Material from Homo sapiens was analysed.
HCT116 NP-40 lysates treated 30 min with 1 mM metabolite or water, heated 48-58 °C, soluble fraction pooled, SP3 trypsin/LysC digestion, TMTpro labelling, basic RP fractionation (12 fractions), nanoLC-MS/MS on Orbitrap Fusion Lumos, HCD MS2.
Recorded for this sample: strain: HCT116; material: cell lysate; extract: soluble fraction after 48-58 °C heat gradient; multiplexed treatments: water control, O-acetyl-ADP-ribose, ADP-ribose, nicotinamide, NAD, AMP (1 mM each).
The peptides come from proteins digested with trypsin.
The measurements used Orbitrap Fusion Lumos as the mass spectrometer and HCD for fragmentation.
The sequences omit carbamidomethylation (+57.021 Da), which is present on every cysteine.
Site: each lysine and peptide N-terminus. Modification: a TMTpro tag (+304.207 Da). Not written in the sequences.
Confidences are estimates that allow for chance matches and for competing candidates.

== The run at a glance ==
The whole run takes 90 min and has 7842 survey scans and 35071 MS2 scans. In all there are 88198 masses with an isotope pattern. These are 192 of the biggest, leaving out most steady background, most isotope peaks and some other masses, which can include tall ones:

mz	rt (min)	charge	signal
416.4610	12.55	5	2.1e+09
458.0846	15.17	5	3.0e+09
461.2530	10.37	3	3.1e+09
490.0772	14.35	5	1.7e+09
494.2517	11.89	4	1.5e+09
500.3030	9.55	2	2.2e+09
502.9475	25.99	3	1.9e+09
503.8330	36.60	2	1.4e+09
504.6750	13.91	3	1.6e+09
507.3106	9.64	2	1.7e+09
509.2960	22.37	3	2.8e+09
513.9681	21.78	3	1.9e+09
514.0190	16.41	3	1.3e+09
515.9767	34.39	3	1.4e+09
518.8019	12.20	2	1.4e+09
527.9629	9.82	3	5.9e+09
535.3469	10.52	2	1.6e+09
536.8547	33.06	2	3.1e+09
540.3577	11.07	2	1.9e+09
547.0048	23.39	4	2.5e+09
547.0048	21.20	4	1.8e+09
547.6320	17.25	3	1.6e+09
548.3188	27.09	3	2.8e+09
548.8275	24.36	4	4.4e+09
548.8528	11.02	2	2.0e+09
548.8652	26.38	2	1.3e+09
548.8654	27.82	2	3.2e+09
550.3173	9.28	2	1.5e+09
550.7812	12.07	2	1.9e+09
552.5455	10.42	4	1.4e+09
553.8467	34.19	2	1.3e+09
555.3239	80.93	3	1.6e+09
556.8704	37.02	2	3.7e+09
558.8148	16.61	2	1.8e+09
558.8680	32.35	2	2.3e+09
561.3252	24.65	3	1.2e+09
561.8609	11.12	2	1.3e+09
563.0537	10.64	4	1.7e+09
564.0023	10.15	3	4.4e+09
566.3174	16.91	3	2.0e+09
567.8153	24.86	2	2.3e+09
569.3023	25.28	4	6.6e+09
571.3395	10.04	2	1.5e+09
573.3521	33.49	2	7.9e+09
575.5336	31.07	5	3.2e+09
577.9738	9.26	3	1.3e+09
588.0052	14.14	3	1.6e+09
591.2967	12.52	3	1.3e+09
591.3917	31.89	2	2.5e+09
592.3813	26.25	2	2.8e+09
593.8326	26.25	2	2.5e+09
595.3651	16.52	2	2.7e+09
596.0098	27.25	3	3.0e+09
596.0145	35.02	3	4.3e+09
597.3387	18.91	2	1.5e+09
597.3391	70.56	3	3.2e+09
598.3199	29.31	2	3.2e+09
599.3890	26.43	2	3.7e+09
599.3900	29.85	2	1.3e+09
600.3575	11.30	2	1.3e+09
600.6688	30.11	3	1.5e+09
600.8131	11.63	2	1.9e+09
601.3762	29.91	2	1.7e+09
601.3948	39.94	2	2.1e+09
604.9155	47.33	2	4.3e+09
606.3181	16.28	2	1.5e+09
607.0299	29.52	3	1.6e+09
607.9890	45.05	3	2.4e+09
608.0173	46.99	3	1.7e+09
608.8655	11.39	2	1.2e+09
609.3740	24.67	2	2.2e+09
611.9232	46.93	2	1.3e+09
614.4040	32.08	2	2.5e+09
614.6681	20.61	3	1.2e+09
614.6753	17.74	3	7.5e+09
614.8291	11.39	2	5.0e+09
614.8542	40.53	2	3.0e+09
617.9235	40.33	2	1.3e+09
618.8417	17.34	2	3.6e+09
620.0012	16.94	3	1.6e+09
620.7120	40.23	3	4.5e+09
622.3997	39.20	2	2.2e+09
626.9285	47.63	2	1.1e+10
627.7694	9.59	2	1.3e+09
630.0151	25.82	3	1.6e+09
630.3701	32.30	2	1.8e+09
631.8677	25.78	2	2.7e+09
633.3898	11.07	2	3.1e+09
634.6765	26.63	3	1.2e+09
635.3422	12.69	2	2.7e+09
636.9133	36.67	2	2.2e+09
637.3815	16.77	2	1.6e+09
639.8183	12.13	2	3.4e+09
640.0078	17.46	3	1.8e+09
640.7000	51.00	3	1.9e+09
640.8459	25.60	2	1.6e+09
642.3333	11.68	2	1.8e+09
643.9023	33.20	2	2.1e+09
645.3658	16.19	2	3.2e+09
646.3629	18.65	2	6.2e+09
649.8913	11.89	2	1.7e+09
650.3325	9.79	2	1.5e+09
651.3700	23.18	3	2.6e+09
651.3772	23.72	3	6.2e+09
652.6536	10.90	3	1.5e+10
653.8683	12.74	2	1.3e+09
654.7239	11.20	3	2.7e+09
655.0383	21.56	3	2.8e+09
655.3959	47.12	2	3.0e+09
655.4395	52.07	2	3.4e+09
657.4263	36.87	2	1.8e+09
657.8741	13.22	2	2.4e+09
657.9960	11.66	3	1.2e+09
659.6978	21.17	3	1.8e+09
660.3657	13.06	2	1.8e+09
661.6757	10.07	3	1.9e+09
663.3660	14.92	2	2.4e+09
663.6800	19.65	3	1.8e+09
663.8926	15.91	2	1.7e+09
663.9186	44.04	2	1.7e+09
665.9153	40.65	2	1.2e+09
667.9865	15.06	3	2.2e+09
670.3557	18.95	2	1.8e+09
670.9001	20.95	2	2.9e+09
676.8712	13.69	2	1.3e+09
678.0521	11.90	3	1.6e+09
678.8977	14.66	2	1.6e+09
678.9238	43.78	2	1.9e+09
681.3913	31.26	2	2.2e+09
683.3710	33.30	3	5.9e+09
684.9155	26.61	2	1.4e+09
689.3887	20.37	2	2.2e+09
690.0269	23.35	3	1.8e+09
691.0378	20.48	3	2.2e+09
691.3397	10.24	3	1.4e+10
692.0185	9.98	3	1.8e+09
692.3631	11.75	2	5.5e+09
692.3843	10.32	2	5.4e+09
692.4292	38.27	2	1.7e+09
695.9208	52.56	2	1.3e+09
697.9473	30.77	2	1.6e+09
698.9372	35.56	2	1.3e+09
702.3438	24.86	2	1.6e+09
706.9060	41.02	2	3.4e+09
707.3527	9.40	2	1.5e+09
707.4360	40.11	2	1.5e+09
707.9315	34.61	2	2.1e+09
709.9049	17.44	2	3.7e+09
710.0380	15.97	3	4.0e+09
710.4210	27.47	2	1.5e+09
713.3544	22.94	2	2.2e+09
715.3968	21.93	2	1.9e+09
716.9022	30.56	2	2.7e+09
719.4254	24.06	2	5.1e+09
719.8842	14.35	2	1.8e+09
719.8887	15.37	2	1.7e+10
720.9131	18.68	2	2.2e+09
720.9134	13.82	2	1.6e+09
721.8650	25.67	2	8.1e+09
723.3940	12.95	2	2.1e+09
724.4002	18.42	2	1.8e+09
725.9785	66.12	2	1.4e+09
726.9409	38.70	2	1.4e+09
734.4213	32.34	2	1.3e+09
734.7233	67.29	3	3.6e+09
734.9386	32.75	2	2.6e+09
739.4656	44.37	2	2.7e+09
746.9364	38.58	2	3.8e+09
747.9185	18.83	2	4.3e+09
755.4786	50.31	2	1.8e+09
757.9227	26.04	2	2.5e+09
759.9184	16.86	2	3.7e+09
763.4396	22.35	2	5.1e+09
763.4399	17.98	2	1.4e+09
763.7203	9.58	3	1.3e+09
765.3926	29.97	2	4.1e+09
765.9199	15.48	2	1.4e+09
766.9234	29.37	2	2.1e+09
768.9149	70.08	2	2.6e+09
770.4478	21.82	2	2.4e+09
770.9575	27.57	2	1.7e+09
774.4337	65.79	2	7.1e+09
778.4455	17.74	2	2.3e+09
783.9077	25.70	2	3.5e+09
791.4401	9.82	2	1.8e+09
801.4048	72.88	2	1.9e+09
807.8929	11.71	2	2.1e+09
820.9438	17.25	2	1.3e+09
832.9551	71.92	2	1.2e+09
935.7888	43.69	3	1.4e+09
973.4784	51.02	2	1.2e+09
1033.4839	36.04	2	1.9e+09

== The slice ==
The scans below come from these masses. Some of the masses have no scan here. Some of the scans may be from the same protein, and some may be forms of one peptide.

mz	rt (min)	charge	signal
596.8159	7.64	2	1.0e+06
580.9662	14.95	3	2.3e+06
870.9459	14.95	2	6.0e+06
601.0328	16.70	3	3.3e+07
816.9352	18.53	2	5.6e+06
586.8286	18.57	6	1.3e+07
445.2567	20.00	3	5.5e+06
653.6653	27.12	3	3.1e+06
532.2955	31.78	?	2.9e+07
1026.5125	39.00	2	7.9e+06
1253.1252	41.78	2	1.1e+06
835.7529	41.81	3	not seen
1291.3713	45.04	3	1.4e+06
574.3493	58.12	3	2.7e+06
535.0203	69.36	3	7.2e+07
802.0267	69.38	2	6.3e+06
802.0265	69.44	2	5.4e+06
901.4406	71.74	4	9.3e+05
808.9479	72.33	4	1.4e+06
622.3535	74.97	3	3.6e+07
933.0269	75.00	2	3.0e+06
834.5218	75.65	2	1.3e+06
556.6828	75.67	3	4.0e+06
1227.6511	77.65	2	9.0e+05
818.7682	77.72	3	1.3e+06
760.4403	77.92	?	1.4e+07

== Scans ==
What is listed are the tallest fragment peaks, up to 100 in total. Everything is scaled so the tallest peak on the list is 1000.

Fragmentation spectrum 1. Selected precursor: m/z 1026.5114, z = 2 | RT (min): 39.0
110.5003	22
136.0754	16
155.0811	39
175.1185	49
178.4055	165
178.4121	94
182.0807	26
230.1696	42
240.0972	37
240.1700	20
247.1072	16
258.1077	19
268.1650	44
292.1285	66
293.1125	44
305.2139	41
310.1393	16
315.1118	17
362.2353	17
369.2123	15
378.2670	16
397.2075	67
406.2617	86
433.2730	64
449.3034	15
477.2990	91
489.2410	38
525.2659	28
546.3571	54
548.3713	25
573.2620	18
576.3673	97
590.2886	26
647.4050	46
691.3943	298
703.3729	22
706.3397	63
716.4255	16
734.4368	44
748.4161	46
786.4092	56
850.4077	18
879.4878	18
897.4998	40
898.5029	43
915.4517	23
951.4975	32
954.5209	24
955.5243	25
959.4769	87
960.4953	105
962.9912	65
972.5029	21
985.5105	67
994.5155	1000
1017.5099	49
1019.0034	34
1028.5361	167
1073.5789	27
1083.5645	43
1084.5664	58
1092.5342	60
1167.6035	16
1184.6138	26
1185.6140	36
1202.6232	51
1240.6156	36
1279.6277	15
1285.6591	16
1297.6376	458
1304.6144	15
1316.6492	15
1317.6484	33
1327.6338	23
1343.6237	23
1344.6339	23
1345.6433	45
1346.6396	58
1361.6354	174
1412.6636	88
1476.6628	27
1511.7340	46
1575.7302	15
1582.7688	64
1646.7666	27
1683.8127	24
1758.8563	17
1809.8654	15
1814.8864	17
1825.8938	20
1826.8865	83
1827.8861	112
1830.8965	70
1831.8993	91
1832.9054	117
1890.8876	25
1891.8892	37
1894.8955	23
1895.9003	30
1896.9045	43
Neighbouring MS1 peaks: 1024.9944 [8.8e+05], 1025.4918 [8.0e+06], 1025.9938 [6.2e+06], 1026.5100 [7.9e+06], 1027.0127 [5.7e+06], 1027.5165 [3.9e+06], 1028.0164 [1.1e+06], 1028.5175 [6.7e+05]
Fragment matches: 175.1185 y1, 305.2139 whole tag, 378.2670 a1, 406.2617 b1, 449.3034 a2, 477.2990 b2, 489.2410 y4, 548.3713 a3, 573.2620 y5-NH3, 576.3673 b3, 590.2886 y5, 691.3943 b4, 703.3729 y6, 748.4161 b5, 786.4092 y7-CH4SO, 850.4077 y7, 915.4517 y8-CH4SO, 960.4953 b7, 994.5155 precursor-CH4SO²⁺, 1017.5099 precursor-H2O²⁺, 1028.5361 y9-CH4SO, 1073.5789 b8, 1092.5342 y9, 1184.6138 b9-H2O, 1185.6140 b9-H2O M+1, 1202.6232 b9, 1240.6156 y11-CH4SO, 1285.6591 b10-CH4SO, 1297.6376 y12-CH4SO, 1304.6144 y11, 1343.6237 y12-H2O, 1344.6339 y12-H2O M+1, 1361.6354 y12, 1412.6636 y13-CH4SO, 1476.6628 y13, 1511.7340 y14-CH4SO, 1575.7302 y14, 1582.7688 y15-CH4SO, 1646.7666 y15
Peptide call: TAVDGPDLEM[Oxidation]LTGQER
Probability: 99%
Source protein: Peptidyl-prolyl cis-trans isomerase FKBP8 (FKBP8, Q14318)

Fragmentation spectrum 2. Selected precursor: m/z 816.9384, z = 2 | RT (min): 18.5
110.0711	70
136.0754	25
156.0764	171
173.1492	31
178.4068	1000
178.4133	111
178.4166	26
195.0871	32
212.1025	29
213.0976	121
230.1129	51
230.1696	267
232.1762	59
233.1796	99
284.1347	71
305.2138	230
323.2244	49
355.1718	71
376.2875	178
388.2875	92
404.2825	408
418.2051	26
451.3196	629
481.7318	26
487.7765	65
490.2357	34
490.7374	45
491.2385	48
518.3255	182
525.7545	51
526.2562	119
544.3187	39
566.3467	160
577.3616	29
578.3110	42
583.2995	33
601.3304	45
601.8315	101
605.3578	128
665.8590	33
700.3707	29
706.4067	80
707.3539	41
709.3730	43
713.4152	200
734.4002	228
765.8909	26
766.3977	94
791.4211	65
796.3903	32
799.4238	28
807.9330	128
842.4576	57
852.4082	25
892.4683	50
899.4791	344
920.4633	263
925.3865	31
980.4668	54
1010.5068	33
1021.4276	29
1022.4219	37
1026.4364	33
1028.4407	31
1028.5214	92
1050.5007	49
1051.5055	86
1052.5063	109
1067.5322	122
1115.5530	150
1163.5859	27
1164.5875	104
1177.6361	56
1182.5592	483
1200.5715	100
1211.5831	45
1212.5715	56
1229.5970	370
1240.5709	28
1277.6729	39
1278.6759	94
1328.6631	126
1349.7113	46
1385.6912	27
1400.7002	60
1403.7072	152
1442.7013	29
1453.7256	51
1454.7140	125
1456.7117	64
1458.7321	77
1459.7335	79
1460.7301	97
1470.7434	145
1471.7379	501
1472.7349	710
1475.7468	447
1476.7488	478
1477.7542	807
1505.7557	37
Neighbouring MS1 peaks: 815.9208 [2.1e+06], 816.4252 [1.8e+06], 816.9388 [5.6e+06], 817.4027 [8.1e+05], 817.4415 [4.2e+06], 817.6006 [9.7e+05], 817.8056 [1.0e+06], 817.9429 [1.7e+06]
Fragment matches: 305.2138 whole tag, 376.2875 a1, 404.2825 b1, 451.3196 y1, 518.3255 b2, 566.3467 y2, 577.3616 a3, 605.3578 b3, 706.4067 a4, 713.4152 y3, 734.4002 b4, 791.4211 b5, 807.9330 precursor-H2O²⁺, 842.4576 y4, 892.4683 a6, 899.4791 y5, 920.4633 b6, 1010.5068 y6-H2O, 1028.5214 y6, 1050.5007 b7-NH3, 1067.5322 b7, 1115.5530 y7, 1182.5592 b8, 1211.5831 y8-H2O, 1212.5715 y8-NH3, 1229.5970 y8
Peptide call: VNSEGEFDK
Probability: 99%
Source protein: Ubiquitin carboxyl-terminal hydrolase 33 (USP33, Q8TEY7)

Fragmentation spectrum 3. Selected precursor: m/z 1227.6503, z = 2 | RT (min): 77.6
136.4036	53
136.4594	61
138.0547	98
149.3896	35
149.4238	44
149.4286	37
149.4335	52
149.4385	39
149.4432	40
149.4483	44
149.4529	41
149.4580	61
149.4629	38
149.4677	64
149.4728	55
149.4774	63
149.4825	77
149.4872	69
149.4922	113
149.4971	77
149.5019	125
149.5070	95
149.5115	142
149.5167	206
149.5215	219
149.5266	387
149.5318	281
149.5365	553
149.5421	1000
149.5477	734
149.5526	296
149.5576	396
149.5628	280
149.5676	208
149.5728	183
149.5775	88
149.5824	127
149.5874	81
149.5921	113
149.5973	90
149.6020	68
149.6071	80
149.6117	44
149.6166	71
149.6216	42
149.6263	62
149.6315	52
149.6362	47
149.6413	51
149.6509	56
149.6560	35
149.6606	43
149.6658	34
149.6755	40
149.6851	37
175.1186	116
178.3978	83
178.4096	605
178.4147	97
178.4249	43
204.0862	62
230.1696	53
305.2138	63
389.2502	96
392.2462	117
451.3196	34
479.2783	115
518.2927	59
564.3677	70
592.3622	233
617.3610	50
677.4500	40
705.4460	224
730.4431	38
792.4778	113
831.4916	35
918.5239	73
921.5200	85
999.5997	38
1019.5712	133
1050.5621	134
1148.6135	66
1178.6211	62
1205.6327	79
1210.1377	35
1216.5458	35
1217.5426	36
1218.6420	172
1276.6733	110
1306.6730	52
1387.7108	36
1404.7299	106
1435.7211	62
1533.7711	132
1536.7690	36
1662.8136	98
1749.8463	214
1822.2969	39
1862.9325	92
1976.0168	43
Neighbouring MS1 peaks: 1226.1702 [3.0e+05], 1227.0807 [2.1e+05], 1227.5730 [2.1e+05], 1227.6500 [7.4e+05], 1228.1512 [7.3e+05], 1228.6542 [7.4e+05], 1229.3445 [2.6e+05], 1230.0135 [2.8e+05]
Fragment matches: 175.1186 y1, 305.2138 whole tag, 389.2502 y3, 392.2462 b1, 479.2783 b2, 518.2927 y4, 564.3677 a3, 592.3622 b3, 617.3610 y5, 677.4500 a4, 705.4460 b4, 730.4431 y6, 792.4778 b5, 831.4916 y7, 918.5239 y8, 921.5200 b6, 1019.5712 y9, 1050.5621 b7, 1148.6135 y10, 1178.6211 b8, 1218.6420 precursor-H2O²⁺, 1276.6733 y11, 1306.6730 b9, 1387.7108 y12-NH3, 1404.7299 y12, 1435.7211 b10, 1533.7711 y13, 1536.7690 b11, 1662.8136 y14, 1749.8463 y15, 1862.9325 y16, 1976.0168 y17
Peptide call: SSLLSEEQQETSTLVETIR
Probability: 99%
Source protein: DENN domain-containing protein 4C (DENND4C, Q5VZ89)

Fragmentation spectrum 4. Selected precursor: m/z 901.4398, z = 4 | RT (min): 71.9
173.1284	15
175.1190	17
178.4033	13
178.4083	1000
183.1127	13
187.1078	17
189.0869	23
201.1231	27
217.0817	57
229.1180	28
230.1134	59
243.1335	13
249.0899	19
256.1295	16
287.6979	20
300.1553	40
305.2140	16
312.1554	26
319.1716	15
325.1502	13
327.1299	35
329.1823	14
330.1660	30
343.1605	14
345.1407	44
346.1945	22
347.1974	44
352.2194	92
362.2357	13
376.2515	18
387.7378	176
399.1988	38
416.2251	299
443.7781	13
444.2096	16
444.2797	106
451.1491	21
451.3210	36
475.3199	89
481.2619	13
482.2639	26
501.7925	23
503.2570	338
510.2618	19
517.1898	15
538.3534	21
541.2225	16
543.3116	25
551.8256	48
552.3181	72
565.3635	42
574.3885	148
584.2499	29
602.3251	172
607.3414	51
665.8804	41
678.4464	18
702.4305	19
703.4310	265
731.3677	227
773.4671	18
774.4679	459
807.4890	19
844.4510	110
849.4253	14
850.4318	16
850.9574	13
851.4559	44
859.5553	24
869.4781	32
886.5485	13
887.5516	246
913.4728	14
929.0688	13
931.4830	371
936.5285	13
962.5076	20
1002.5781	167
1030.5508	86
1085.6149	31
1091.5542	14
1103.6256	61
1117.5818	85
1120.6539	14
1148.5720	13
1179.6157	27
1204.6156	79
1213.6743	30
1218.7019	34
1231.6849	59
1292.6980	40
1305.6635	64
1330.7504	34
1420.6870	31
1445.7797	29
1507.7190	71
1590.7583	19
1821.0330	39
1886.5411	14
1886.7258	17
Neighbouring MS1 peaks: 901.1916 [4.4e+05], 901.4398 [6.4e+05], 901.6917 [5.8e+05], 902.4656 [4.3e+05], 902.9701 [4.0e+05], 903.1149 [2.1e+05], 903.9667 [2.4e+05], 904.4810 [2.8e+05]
Fragment matches: 173.1284 int. SL-CO, 175.1190 y1, 183.1127 int. SL-H2O, 187.1078 int. SV, 189.0869 int. TS, 201.1231 int. SL, 217.0817 int. DT, 229.1180 int. VE, 230.1134 int. TQ, 243.1335 int. LE, 249.0899 int. TM[Oxidation], 300.1553 int. VEA, 305.2140 whole tag, 312.1554 int. IDT-H2O, 319.1716 y3, 327.1299 int. DTQ-H2O, 329.1823 int. TQV, 330.1660 int. IDT, 343.1605 int. QVD, 345.1407 int. DTQ, 362.2357 b1, 399.1988 y4-NH3, 416.2251 y4, 444.2096 int. DTQV, 451.1491 int. DTM[Oxidation]S, 475.3199 b2, 503.2570 y5, 574.3885 b3, 602.3251 y6, 703.4310 b4, 731.3677 y7, 774.4679 b5, 844.4510 y8, 859.5553 a6, 887.5516 b6, 913.4728 y9-H2O, 931.4830 y9, 1002.5781 b7, 1030.5508 y10, 1085.6149 b8-H2O, 1103.6256 b8, 1117.5818 y11, 1204.6156 y12, 1213.6743 b9-H2O, 1231.6849 b9, 1305.6635 y13, 1330.7504 b10, 1420.6870 y14, 1445.7797 b11, 1507.7190 y15, 1590.7583 y16-CH4SO
Peptide call: GLVEAIDTQVDGTGADTM[Oxidation]SDTSSVSLEVSPGSR picked at isotope +1
Probability: 99%
Source protein: Testis-expressed protein 264 (TEX264, Q9Y6I9)

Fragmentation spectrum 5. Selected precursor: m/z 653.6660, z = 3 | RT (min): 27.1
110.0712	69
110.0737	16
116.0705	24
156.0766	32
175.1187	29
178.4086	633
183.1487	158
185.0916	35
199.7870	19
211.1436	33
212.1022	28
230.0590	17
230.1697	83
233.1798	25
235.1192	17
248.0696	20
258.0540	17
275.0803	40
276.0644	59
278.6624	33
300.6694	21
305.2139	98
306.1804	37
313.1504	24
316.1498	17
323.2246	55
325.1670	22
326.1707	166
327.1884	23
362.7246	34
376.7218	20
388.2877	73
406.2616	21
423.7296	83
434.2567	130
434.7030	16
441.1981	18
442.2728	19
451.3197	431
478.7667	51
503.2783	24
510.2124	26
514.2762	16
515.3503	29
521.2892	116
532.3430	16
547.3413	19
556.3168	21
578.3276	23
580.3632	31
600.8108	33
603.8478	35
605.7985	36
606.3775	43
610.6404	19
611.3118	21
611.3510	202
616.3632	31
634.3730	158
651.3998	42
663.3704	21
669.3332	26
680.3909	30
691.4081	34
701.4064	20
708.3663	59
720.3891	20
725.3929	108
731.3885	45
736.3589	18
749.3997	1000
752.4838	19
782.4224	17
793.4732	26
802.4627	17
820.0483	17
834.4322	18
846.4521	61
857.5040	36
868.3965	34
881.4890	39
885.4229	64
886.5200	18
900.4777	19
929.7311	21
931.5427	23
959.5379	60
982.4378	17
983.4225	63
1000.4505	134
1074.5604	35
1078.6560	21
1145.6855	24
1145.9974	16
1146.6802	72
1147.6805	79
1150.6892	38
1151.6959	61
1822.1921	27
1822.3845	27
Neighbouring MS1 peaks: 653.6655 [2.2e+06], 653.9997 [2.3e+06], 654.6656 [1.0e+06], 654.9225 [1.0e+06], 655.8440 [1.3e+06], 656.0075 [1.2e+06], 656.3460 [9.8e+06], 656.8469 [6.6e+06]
Fragment matches: 183.1487 int. PI-CO, 211.1436 int. PI, 248.0696 int. DC-CO, 275.0803 int. CN, 276.0644 int. DC, 305.2139 whole tag, 306.1804 y2²⁺, 316.1498 int. SLD, 326.1707 int. LDP, 406.2616 a1, 434.2567 b1, 434.7030 y4-NH3²⁺, 441.1981 int. DPID, 451.3197 y1, 503.2783 b2-H2O, 521.2892 b2, 605.7985 y7²⁺, 606.3775 a3, 611.3510 y2, 616.3632 b3-H2O, 634.3730 b3, 708.3663 y3-NH3, 725.3929 y3, 731.3885 b4-H2O, 749.3997 b4, 846.4521 b5, 868.3965 y4-NH3, 885.4229 y4, 931.5427 a6, 959.5379 b6, 982.4378 y5-H2O, 983.4225 y5-NH3, 1000.4505 y5, 1074.5604 b7
Peptide call: ESLDPIDCNCK
Probability: 99%
Source protein: Zinc finger protein 239 (ZNF239, Q16600)

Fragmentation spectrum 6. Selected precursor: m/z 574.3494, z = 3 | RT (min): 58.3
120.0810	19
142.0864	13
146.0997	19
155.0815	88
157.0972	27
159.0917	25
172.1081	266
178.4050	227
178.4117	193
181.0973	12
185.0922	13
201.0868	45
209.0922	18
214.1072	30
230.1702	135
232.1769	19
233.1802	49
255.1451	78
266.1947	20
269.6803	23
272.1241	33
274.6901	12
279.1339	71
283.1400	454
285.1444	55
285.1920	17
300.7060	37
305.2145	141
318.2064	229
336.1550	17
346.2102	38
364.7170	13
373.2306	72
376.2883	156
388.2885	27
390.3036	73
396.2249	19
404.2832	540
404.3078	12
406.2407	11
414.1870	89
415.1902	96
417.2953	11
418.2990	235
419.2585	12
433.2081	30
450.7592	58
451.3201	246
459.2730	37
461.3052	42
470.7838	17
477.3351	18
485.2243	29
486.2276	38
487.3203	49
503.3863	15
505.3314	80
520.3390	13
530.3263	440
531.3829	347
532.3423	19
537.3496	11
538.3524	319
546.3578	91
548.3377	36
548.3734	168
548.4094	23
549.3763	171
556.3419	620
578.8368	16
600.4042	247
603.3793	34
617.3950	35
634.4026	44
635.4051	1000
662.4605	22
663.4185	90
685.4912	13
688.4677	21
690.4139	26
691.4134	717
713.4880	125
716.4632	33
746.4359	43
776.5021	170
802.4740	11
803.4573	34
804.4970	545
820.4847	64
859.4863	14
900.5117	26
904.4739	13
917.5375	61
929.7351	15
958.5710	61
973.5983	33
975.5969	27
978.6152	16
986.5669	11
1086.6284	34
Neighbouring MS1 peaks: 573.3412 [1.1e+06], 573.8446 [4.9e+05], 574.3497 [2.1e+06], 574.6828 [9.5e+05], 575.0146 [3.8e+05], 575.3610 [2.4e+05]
Fragment matches: 155.0815 int. PG, 157.0972 int. PS-CO, 185.0922 int. PS, 269.6803 y2²⁺, 283.1400 int. PGQ, 305.2145 whole tag, 318.2064 y3²⁺, 373.2306 y4-H2O²⁺, 390.3036 a1, 396.2249 int. LPGQ, 418.2990 b1, 450.7592 y6-NH3²⁺, 451.3201 y1, 459.2730 y6²⁺, 503.3863 a2, 520.3390 y2-H2O, 531.3829 b2, 538.3524 y2, 617.3950 y3-H2O, 635.4051 y3, 663.4185 a3, 691.4134 b3, 746.4359 y4-NH3, 776.5021 a4, 802.4740 y5-H2O, 803.4573 y5-NH3, 804.4970 b4, 820.4847 y5, 900.5117 y6-NH3, 917.5375 y6, 958.5710 b6, 1086.6284 b7
Peptide call: LICLPGQPSK
Probability: 99%
Source protein: Protein PTHB1 (BBS9, Q3SYG4)

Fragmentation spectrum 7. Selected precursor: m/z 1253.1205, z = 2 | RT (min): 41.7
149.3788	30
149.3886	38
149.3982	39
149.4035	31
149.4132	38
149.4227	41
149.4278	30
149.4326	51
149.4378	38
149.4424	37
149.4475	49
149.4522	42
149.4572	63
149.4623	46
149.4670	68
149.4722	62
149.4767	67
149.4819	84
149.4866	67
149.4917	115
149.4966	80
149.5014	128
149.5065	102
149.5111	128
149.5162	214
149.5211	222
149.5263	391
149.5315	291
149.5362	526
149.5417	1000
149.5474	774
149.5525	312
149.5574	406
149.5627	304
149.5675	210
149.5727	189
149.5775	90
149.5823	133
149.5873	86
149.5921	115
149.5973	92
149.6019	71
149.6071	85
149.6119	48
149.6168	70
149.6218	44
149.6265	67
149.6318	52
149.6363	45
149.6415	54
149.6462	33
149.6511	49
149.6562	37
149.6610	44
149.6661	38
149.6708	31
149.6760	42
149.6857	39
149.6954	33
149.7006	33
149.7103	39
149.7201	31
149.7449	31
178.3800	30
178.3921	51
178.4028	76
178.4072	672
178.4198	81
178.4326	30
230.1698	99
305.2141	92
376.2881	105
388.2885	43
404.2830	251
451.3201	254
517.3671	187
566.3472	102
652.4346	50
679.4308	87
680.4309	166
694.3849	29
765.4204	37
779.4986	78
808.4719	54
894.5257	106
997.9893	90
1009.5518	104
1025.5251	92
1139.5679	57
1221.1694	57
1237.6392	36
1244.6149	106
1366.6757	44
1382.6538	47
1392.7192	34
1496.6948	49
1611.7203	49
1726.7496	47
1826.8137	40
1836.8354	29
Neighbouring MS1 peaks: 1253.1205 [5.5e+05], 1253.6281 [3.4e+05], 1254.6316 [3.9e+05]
Fragment matches: 305.2141 whole tag, 376.2881 a1, 404.2830 b1, 451.3201 y1, 517.3671 b2, 566.3472 y2, 652.4346 a3, 679.4308 y3, 680.4309 b3, 779.4986 b4, 808.4719 y4, 894.5257 b5, 1009.5518 b6, 1025.5251 y6, 1139.5679 y7, 1237.6392 b8, 1244.6149 precursor-NH3²⁺, 1366.6757 b9, 1382.6538 y9, 1496.6948 y10, 1611.7203 y11, 1726.7496 y12, 1826.8137 b13
Peptide call: VLYVDDNNENGCELDK
Probability: 99%
Source protein: Protein Tob1 (TOB1, P50616)

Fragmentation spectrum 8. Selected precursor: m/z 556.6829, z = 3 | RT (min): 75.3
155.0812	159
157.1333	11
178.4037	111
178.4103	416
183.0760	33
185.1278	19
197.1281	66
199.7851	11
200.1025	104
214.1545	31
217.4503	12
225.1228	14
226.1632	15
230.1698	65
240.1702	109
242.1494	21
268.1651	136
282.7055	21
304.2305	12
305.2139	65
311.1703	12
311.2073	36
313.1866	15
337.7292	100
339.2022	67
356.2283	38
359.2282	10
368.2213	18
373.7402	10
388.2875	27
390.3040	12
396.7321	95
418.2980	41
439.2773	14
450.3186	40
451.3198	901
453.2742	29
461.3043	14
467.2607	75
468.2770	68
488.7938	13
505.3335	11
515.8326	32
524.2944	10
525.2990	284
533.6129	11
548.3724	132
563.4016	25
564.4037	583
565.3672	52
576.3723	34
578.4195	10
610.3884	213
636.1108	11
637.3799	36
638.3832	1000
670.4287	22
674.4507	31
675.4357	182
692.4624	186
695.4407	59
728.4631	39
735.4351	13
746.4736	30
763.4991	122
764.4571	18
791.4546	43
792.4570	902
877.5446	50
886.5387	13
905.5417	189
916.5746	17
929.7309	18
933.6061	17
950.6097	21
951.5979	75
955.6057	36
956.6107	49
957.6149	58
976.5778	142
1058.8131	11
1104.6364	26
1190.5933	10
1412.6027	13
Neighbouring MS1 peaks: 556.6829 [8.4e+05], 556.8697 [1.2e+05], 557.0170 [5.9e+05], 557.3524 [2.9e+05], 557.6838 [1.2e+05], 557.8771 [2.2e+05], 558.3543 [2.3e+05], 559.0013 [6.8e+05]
Fragment matches: 155.0812 int. PG, 157.1333 int. LA-CO, 185.1278 int. LA, 200.1025 int. AQ, 214.1545 int. QL-CO, 226.1632 y1²⁺, 242.1494 int. QL, 268.1651 int. GLP, 282.7055 y2²⁺, 305.2139 whole tag, 313.1866 int. LAQ, 339.2022 int. PGLA, 373.7402 y4-NH3²⁺, 451.3198 y1, 467.2607 int. PGLAQ, 468.2770 b1, 515.8326 y7²⁺, 525.2990 b2, 564.4037 y2, 610.3884 a3, 638.3832 b3, 674.4507 y3-H2O, 675.4357 y3-NH3, 692.4624 y3, 735.4351 b4, 746.4736 y4-NH3, 763.4991 y4, 764.4571 a5, 792.4570 b5, 877.5446 a6, 905.5417 b6, 916.5746 y6-NH3, 933.6061 y6, 976.5778 b7, 1104.6364 b8
Peptide call: YGLPGLAQLK
Probability: 99%
Source protein: Endonuclease G, mitochondrial (ENDOG, Q14249)

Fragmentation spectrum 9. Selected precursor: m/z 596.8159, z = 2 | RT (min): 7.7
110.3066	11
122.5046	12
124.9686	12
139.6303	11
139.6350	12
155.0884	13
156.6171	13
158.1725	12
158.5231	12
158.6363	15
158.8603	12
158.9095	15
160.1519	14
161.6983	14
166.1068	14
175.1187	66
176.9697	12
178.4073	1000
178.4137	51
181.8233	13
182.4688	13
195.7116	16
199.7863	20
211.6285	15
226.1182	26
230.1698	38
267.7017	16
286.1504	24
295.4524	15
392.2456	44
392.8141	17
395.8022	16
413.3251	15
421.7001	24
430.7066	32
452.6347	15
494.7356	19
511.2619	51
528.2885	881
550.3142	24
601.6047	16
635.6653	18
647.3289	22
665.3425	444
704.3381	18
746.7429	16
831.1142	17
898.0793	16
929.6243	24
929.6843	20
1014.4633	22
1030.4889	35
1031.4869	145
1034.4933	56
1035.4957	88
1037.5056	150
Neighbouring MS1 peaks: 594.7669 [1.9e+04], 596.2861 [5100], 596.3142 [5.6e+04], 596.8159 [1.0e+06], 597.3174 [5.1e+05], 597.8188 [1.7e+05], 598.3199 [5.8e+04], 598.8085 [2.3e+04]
Fragment matches: 175.1187 y1, 226.1182 int. PQ, 286.1504 y2-NH3, 392.2456 b1, 511.2619 y4-NH3, 528.2885 y4, 550.3142 b3, 647.3289 b4-H2O, 665.3425 b4
Peptide call: SGTDPQQR
Probability: 90%
Source protein: Galactose-1-phosphate uridylyltransferase (GALT, P07902)

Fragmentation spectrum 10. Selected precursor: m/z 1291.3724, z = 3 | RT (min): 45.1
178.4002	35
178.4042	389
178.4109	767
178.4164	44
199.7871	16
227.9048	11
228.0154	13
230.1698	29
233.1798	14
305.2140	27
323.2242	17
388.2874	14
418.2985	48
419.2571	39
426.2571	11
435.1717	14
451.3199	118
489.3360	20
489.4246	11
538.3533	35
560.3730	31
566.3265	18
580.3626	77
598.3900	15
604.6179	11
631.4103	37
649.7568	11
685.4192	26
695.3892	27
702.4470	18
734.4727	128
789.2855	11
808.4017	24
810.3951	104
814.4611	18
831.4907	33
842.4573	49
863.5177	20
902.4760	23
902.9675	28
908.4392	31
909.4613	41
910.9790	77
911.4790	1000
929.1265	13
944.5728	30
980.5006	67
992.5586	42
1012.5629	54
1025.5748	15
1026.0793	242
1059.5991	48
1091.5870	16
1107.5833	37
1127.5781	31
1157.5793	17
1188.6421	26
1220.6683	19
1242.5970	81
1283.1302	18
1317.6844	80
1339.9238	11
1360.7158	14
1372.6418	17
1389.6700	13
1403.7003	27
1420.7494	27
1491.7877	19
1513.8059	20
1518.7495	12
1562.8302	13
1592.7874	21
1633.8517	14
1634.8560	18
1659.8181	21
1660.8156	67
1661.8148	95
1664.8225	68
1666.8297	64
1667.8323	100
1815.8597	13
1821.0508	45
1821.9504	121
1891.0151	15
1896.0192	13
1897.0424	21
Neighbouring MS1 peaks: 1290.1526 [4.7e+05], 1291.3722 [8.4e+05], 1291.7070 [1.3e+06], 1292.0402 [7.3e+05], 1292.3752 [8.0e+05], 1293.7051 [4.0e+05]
Fragment matches: -
Peptide call: none found

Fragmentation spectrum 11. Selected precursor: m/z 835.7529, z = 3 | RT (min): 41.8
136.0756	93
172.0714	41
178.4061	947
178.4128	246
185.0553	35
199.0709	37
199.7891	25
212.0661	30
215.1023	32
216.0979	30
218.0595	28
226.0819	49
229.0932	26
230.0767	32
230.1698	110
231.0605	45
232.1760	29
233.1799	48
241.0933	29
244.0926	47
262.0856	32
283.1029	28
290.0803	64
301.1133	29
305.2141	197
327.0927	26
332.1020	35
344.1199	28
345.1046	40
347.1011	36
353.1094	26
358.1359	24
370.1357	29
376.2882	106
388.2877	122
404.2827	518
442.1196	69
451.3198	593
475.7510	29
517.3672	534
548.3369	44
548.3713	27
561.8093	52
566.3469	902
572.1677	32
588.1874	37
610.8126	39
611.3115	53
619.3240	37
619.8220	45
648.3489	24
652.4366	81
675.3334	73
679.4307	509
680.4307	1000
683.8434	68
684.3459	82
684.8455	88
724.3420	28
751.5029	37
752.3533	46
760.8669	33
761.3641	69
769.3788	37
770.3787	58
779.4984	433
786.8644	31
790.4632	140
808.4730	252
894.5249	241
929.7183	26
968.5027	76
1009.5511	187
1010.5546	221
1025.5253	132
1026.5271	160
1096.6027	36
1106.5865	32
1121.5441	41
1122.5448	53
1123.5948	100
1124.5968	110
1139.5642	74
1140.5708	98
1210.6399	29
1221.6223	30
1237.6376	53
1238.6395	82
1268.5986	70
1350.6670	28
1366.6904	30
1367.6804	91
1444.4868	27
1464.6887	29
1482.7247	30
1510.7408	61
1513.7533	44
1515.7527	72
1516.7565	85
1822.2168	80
The same neutral mass as scan 7, in a different charge state and at about the same time. The peaks in common include that scan's b8, b9, y1, y2, y3, y4, y6 and y7.
Fragment matches: 136.0756 imm. Y, 172.0714 int. NG, 215.1023 int. VD, 216.0979 int. NE-CO, 218.0595 int. GC, 226.0819 int. NE-H2O, 229.0932 int. NN, 230.0767 int. DN, 231.0605 int. DD, 244.0926 int. NE, 262.0856 int. CE-CO, 283.1029 int. ENG-H2O, 290.0803 int. CE, 301.1133 int. ENG, 305.2141 whole tag, 332.1020 int. NGC, 344.1199 int. DNN, 345.1046 int. DDN, 347.1011 int. GCE, 358.1359 int. NNE, 376.2882 a1, 404.2827 b1, 451.3198 y1, 475.7510 y5-H2O²⁺, 517.3672 b2, 548.3369 y2-H2O, 566.3469 y2, 652.4366 a3, 679.4307 y3, 680.4307 b3, 751.5029 a4, 779.4984 b4, 790.4632 y4-H2O, 808.4730 y4, 894.5249 b5, 968.5027 y5, 1009.5511 b6, 1010.5546 b6 M+1, 1025.5253 y6, 1026.5271 y6 M+1, 1122.5448 y7-NH3, 1123.5948 b7, 1124.5968 b7 M+1, 1139.5642 y7, 1140.5708 y7 M+1, 1237.6376 b8, 1366.6904 b9
Peptide call: VLYVDDNNENGCELDK
Probability: 99%
Source protein: Protein Tob1 (TOB1, P50616)

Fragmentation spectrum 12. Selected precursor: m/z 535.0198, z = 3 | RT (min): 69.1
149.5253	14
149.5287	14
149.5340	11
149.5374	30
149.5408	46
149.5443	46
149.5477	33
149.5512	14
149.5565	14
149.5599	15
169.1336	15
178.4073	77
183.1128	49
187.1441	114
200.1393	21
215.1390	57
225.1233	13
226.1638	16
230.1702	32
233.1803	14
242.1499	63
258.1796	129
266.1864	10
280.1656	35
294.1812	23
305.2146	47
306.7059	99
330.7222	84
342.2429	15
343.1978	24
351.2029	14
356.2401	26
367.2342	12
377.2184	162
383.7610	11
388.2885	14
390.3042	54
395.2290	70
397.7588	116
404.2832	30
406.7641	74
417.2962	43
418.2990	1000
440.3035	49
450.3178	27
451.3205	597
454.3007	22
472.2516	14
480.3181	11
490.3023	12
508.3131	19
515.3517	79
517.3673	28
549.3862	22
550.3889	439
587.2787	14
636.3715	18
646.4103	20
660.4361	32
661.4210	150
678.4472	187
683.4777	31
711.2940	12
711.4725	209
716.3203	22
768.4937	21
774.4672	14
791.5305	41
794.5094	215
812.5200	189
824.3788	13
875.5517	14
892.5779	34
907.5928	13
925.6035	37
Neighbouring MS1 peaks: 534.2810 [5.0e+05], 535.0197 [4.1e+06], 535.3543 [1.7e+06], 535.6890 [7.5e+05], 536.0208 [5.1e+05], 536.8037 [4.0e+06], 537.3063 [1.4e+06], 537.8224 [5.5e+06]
Fragment matches: 187.1441 int. TL-CO, 215.1390 int. TL, 226.1638 y1²⁺, 242.1499 int. LQ, 294.1812 int. PPV, 305.2146 whole tag, 343.1978 int. TLQ, 390.3042 a1, 395.2290 int. PPVT, 418.2990 b1, 451.3205 y1, 508.3131 int. PPVTL, 515.3517 b2, 550.3889 y2, 636.3715 int. PPVTLQ, 660.4361 y3-H2O, 661.4210 y3-NH3, 678.4472 y3, 683.4777 a4, 711.4725 b4, 791.5305 y4, 794.5094 b5-H2O, 812.5200 b5, 875.5517 y5-NH3, 892.5779 y5, 907.5928 b6-H2O, 925.6035 b6
Peptide call: LPPVTLQVK
Probability: 99%
Source protein: Ladinin-1 (LAD1, O00515)

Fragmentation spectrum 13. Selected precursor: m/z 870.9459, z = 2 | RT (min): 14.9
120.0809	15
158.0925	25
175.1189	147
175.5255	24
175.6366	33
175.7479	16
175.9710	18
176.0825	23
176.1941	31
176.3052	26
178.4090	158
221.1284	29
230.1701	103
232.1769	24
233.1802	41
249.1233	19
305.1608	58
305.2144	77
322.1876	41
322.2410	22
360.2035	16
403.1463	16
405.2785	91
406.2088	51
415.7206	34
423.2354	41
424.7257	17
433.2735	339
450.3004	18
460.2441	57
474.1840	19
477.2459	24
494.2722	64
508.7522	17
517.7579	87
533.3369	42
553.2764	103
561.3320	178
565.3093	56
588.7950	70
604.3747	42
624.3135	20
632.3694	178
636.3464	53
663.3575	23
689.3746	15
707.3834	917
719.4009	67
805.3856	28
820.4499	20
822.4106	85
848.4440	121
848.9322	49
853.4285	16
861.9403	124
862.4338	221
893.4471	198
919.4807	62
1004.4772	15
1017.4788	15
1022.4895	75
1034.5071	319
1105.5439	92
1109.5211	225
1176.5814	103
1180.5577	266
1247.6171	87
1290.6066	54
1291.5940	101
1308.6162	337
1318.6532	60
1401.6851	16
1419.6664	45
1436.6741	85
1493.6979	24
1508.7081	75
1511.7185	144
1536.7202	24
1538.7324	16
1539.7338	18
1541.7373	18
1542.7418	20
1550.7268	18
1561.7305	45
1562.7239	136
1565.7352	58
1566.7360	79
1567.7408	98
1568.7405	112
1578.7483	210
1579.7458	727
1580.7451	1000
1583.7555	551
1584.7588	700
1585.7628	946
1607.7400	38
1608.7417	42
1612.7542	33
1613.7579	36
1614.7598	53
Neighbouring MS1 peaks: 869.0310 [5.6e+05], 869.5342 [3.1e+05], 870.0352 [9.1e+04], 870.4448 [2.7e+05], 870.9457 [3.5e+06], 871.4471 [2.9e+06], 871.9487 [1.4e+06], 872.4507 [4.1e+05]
Fragment matches: 120.0809 imm. F, 158.0925 y1-NH3, 175.1189 y1, 221.1284 int. TF-CO, 249.1233 int. TF, 305.1608 y2-NH3, 305.2144 whole tag, 322.1876 y2, 403.1463 int. SEAD, 405.2785 a1, 406.2088 y3-NH3, 423.2354 y3, 433.2735 b1, 477.2459 y4-NH3, 494.2722 y4, 533.3369 a2, 561.3320 b2, 565.3093 y5, 604.3747 a3, 632.3694 b3, 636.3464 y6, 689.3746 y7-H2O, 707.3834 y7, 719.4009 b4, 805.3856 y8-NH3, 820.4499 a5, 822.4106 y8, 848.4440 b5, 861.9403 precursor-H2O²⁺, 862.4338 precursor-NH3²⁺, 893.4471 y9, 919.4807 b6, 1004.4772 y10-H2O, 1017.4788 b7-NH3, 1022.4895 y10, 1034.5071 b7, 1105.5439 b8, 1109.5211 y11, 1176.5814 b9, 1180.5577 y12, 1247.6171 b10, 1290.6066 y13-H2O, 1291.5940 y13-NH3, 1308.6162 y13, 1318.6532 b11, 1401.6851 b12-H2O
Peptide call: QQASEADAAAATFR
Probability: 99%
Source protein: Galactose-1-phosphate uridylyltransferase (GALT, P07902)

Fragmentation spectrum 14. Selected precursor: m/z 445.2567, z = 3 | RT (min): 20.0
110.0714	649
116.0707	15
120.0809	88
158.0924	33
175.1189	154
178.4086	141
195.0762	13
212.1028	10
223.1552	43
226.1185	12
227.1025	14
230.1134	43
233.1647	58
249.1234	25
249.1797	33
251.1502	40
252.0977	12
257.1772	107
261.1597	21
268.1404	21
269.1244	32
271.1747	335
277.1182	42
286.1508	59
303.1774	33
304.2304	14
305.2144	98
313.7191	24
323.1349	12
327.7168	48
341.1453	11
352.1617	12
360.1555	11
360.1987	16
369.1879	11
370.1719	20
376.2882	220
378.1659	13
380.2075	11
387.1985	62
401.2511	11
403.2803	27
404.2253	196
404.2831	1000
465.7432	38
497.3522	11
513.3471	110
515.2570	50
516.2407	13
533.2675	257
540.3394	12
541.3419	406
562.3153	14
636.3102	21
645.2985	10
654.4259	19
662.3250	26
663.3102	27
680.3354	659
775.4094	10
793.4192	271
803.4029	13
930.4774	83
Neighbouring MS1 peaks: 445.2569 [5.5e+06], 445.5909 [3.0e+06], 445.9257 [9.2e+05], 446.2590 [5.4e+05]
Fragment matches: 110.0714 imm. H, 120.0809 imm. F, 158.0924 y1-NH3, 175.1189 y1, 212.1028 int. TQ-H2O, 223.1552 int. HL-CO, 230.1134 int. TQ, 233.1647 int. LF-CO, 249.1234 int. FE-CO, 251.1502 int. HL, 261.1597 int. LF, 271.1747 b2²⁺, 277.1182 int. FE, 286.1508 y2-NH3, 303.1774 y2, 305.2144 whole tag, 327.7168 b3²⁺, 360.1555 int. FET-H2O, 376.2882 a1, 378.1659 int. FET, 387.1985 y3-NH3, 401.2511 b4²⁺, 404.2253 y3, 404.2831 b1, 465.7432 y7²⁺, 513.3471 a2, 515.2570 y4-H2O, 516.2407 y4-NH3, 533.2675 y4, 541.3419 b2, 654.4259 b3, 662.3250 y5-H2O, 663.3102 y5-NH3, 680.3354 y5, 775.4094 y6-H2O, 793.4192 y6, 930.4774 y7
Peptide call: VHLFETQR
Probability: 99%
Source protein: Roquin-2 (RC3H2, Q9HBD1)

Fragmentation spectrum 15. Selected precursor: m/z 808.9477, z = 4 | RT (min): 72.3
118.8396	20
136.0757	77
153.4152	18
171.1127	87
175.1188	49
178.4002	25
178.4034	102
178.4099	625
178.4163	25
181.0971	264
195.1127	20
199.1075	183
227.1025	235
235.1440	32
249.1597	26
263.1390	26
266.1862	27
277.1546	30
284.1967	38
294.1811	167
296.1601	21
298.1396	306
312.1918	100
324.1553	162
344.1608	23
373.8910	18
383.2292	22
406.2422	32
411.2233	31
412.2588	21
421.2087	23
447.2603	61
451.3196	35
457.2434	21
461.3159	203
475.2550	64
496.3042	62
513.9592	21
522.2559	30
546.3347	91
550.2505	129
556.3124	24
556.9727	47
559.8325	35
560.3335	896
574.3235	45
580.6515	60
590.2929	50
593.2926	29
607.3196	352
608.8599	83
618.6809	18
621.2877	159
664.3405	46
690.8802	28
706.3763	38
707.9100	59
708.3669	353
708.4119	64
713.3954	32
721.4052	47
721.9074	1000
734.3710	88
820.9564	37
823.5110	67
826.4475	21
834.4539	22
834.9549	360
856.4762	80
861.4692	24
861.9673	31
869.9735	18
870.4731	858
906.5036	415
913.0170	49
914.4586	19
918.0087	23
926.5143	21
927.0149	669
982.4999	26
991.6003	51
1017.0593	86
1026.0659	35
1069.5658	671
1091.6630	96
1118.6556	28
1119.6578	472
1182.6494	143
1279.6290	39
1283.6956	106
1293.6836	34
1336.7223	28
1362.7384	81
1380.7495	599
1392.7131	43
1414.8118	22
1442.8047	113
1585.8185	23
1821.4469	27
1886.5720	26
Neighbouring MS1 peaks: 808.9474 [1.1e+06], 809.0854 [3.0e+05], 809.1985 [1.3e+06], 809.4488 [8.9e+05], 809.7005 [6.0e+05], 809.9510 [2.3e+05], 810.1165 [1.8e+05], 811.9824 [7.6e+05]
Fragment matches: 136.0757 imm. Y, 171.1127 int. PT-CO, 175.1188 y1, 181.0971 int. PT-H2O, 195.1127 int. PP, 199.1075 int. PT, 227.1025 int. PE, 235.1440 int. YV-CO, 249.1597 int. IY-CO, 263.1390 int. YV, 277.1546 int. IY, 294.1811 int. LPT-H2O, 298.1396 int. PEA, 312.1918 int. LPT, 324.1553 int. PPE, 383.2292 int. ALPT, 411.2233 int. PEAL, 412.2588 b5²⁺, 421.2087 int. PPEP, 461.3159 b1, 475.2550 int. PTIY, 496.3042 b7²⁺, 550.2505 int. PPEPE, 560.3335 b8²⁺, 574.3235 int. PTIYV, 590.2929 y5-NH3, 607.3196 y5, 608.8599 b9²⁺, 621.2877 int. PPEPEA, 690.8802 y12²⁺, 708.3669 y6, 713.3954 b11-NH3²⁺, 721.9074 b11²⁺, 823.5110 b5, 826.4475 b13-NH3²⁺, 834.9549 b13²⁺, 861.4692 b14-H2O²⁺, 861.9673 b14-NH3²⁺, 870.4731 b14²⁺, 906.5036 y8, 918.0087 b15-H2O²⁺, 927.0149 b15²⁺, 991.6003 b7, 1017.0593 b17-H2O²⁺, 1026.0659 b17²⁺, 1069.5658 y9, 1091.6630 a8, 1119.6578 b8, 1182.6494 y10, 1283.6956 y11, 1362.7384 y12-H2O, 1380.7495 y12, 1414.8118 a11, 1442.8047 b11
Peptide call: RPPPAPAQPPEPEALPTIYVVTPTYAR
Probability: 99%
Source protein: Galactosylgalactosylxylosylprotein 3-beta-glucuronosyltransferase 3 (B3GAT3, O94766)

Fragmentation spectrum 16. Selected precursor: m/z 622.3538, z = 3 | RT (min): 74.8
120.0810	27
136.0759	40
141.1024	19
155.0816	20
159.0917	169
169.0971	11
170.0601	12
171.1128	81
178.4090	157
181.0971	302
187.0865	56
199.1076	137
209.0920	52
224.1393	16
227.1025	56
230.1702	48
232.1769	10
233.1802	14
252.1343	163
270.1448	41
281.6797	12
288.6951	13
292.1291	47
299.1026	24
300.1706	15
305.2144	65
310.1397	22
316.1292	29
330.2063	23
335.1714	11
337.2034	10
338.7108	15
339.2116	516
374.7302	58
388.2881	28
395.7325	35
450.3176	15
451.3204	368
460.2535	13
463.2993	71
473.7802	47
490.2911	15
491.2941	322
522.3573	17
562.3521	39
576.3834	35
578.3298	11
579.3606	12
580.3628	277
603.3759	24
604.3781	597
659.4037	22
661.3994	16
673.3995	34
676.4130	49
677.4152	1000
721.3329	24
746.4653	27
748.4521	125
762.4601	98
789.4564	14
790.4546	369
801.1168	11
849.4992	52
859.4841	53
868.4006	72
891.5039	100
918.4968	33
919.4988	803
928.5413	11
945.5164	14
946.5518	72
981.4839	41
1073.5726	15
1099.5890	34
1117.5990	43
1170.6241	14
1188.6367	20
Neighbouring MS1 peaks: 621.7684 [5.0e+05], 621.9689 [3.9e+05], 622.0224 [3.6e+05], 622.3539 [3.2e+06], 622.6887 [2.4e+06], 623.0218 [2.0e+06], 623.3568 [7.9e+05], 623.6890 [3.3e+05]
Fragment matches: 141.1024 int. AP-CO, 159.0917 imm. W, 169.0971 int. AP, 171.1128 int. PT-CO, 181.0971 int. PT-H2O, 199.1076 int. PT, 209.0920 int. EP-H2O, 227.1025 int. EP, 252.1343 int. PTA-H2O, 270.1448 int. PTA, 281.6797 y2-H2O²⁺, 300.1706 int. LW, 305.2144 whole tag, 316.1292 int. WE, 330.2063 y3-H2O²⁺, 339.2116 y3²⁺, 374.7302 y4²⁺, 451.3204 y1, 463.2993 a1, 473.7802 y6²⁺, 491.2941 b1, 562.3521 y2-H2O, 576.3834 a2, 580.3628 y2, 604.3781 b2, 659.4037 y3-H2O, 677.4152 y3, 748.4521 y4, 762.4601 a3, 790.4546 b3, 849.4992 y5, 891.5039 a4, 919.4988 b4, 928.5413 y6-H2O, 946.5518 y6, 1099.5890 b6-H2O, 1117.5990 b6, 1170.6241 b7-H2O, 1188.6367 b7
Peptide call: WLWEPTAPEK
Probability: 99%
Source protein: Testis-expressed protein 264 (TEX264, Q9Y6I9)

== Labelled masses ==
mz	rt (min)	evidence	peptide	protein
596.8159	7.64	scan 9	SGTDPQQR	GALT
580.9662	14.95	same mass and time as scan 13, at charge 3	QQASEADAAAATFR	GALT
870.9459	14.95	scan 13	QQASEADAAAATFR	GALT
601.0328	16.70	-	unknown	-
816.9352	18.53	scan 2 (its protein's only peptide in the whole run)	VNSEGEFDK	USP33 (rests on one peptide)
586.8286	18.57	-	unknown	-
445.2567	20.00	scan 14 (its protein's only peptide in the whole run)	VHLFETQR	RC3H2 (rests on one peptide)
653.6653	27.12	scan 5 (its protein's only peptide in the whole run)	ESLDPIDCNCK	ZNF239 (rests on one peptide)
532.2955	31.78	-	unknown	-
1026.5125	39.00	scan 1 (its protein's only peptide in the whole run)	TAVDGPDLEM[Oxidation]LTGQER	FKBP8 (rests on one peptide)
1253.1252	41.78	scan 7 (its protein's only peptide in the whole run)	VLYVDDNNENGCELDK	TOB1 (rests on one peptide)
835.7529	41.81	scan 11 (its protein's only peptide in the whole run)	VLYVDDNNENGCELDK	TOB1 (rests on one peptide)
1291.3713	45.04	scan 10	unknown	-
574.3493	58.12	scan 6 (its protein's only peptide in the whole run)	LICLPGQPSK	BBS9 (rests on one peptide)
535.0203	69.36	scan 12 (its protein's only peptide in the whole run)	LPPVTLQVK	LAD1 (rests on one peptide)
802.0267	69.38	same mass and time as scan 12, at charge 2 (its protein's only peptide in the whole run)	LPPVTLQVK	LAD1 (rests on one peptide)
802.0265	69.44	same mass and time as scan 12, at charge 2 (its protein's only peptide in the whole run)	LPPVTLQVK	LAD1 (rests on one peptide)
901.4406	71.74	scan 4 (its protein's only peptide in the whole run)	GLVEAIDTQVDGTGADTM[Oxidation]SDTSSVSLEVSPGSR picked at isotope +1	TEX264 (rests on one peptide)
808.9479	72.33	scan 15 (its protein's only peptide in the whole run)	RPPPAPAQPPEPEALPTIYVVTPTYAR	B3GAT3 (rests on one peptide)
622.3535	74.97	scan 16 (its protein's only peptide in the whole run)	WLWEPTAPEK	TEX264 (rests on one peptide)
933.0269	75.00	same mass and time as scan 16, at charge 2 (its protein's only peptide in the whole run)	WLWEPTAPEK	TEX264 (rests on one peptide)
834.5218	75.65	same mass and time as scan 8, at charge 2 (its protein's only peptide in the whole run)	YGLPGLAQLK	ENDOG (rests on one peptide)
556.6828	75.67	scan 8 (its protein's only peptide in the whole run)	YGLPGLAQLK	ENDOG (rests on one peptide)
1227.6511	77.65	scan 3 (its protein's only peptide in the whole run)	SSLLSEEQQETSTLVETIR	DENND4C (rests on one peptide)
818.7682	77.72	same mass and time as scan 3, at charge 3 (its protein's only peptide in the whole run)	SSLLSEEQQETSTLVETIR	DENND4C (rests on one peptide)
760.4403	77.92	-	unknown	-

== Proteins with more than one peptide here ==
- Scans 4 and 16: 2 peptides of Testis-expressed protein 264 (TEX264, Q9Y6I9). These scans cover residues 204-236 and 301-310 of its 313 residues.
- Scans 9 and 13: 2 peptides of Galactose-1-phosphate uridylyltransferase (GALT, P07902). These scans cover residues 4-25 of its 379 residues.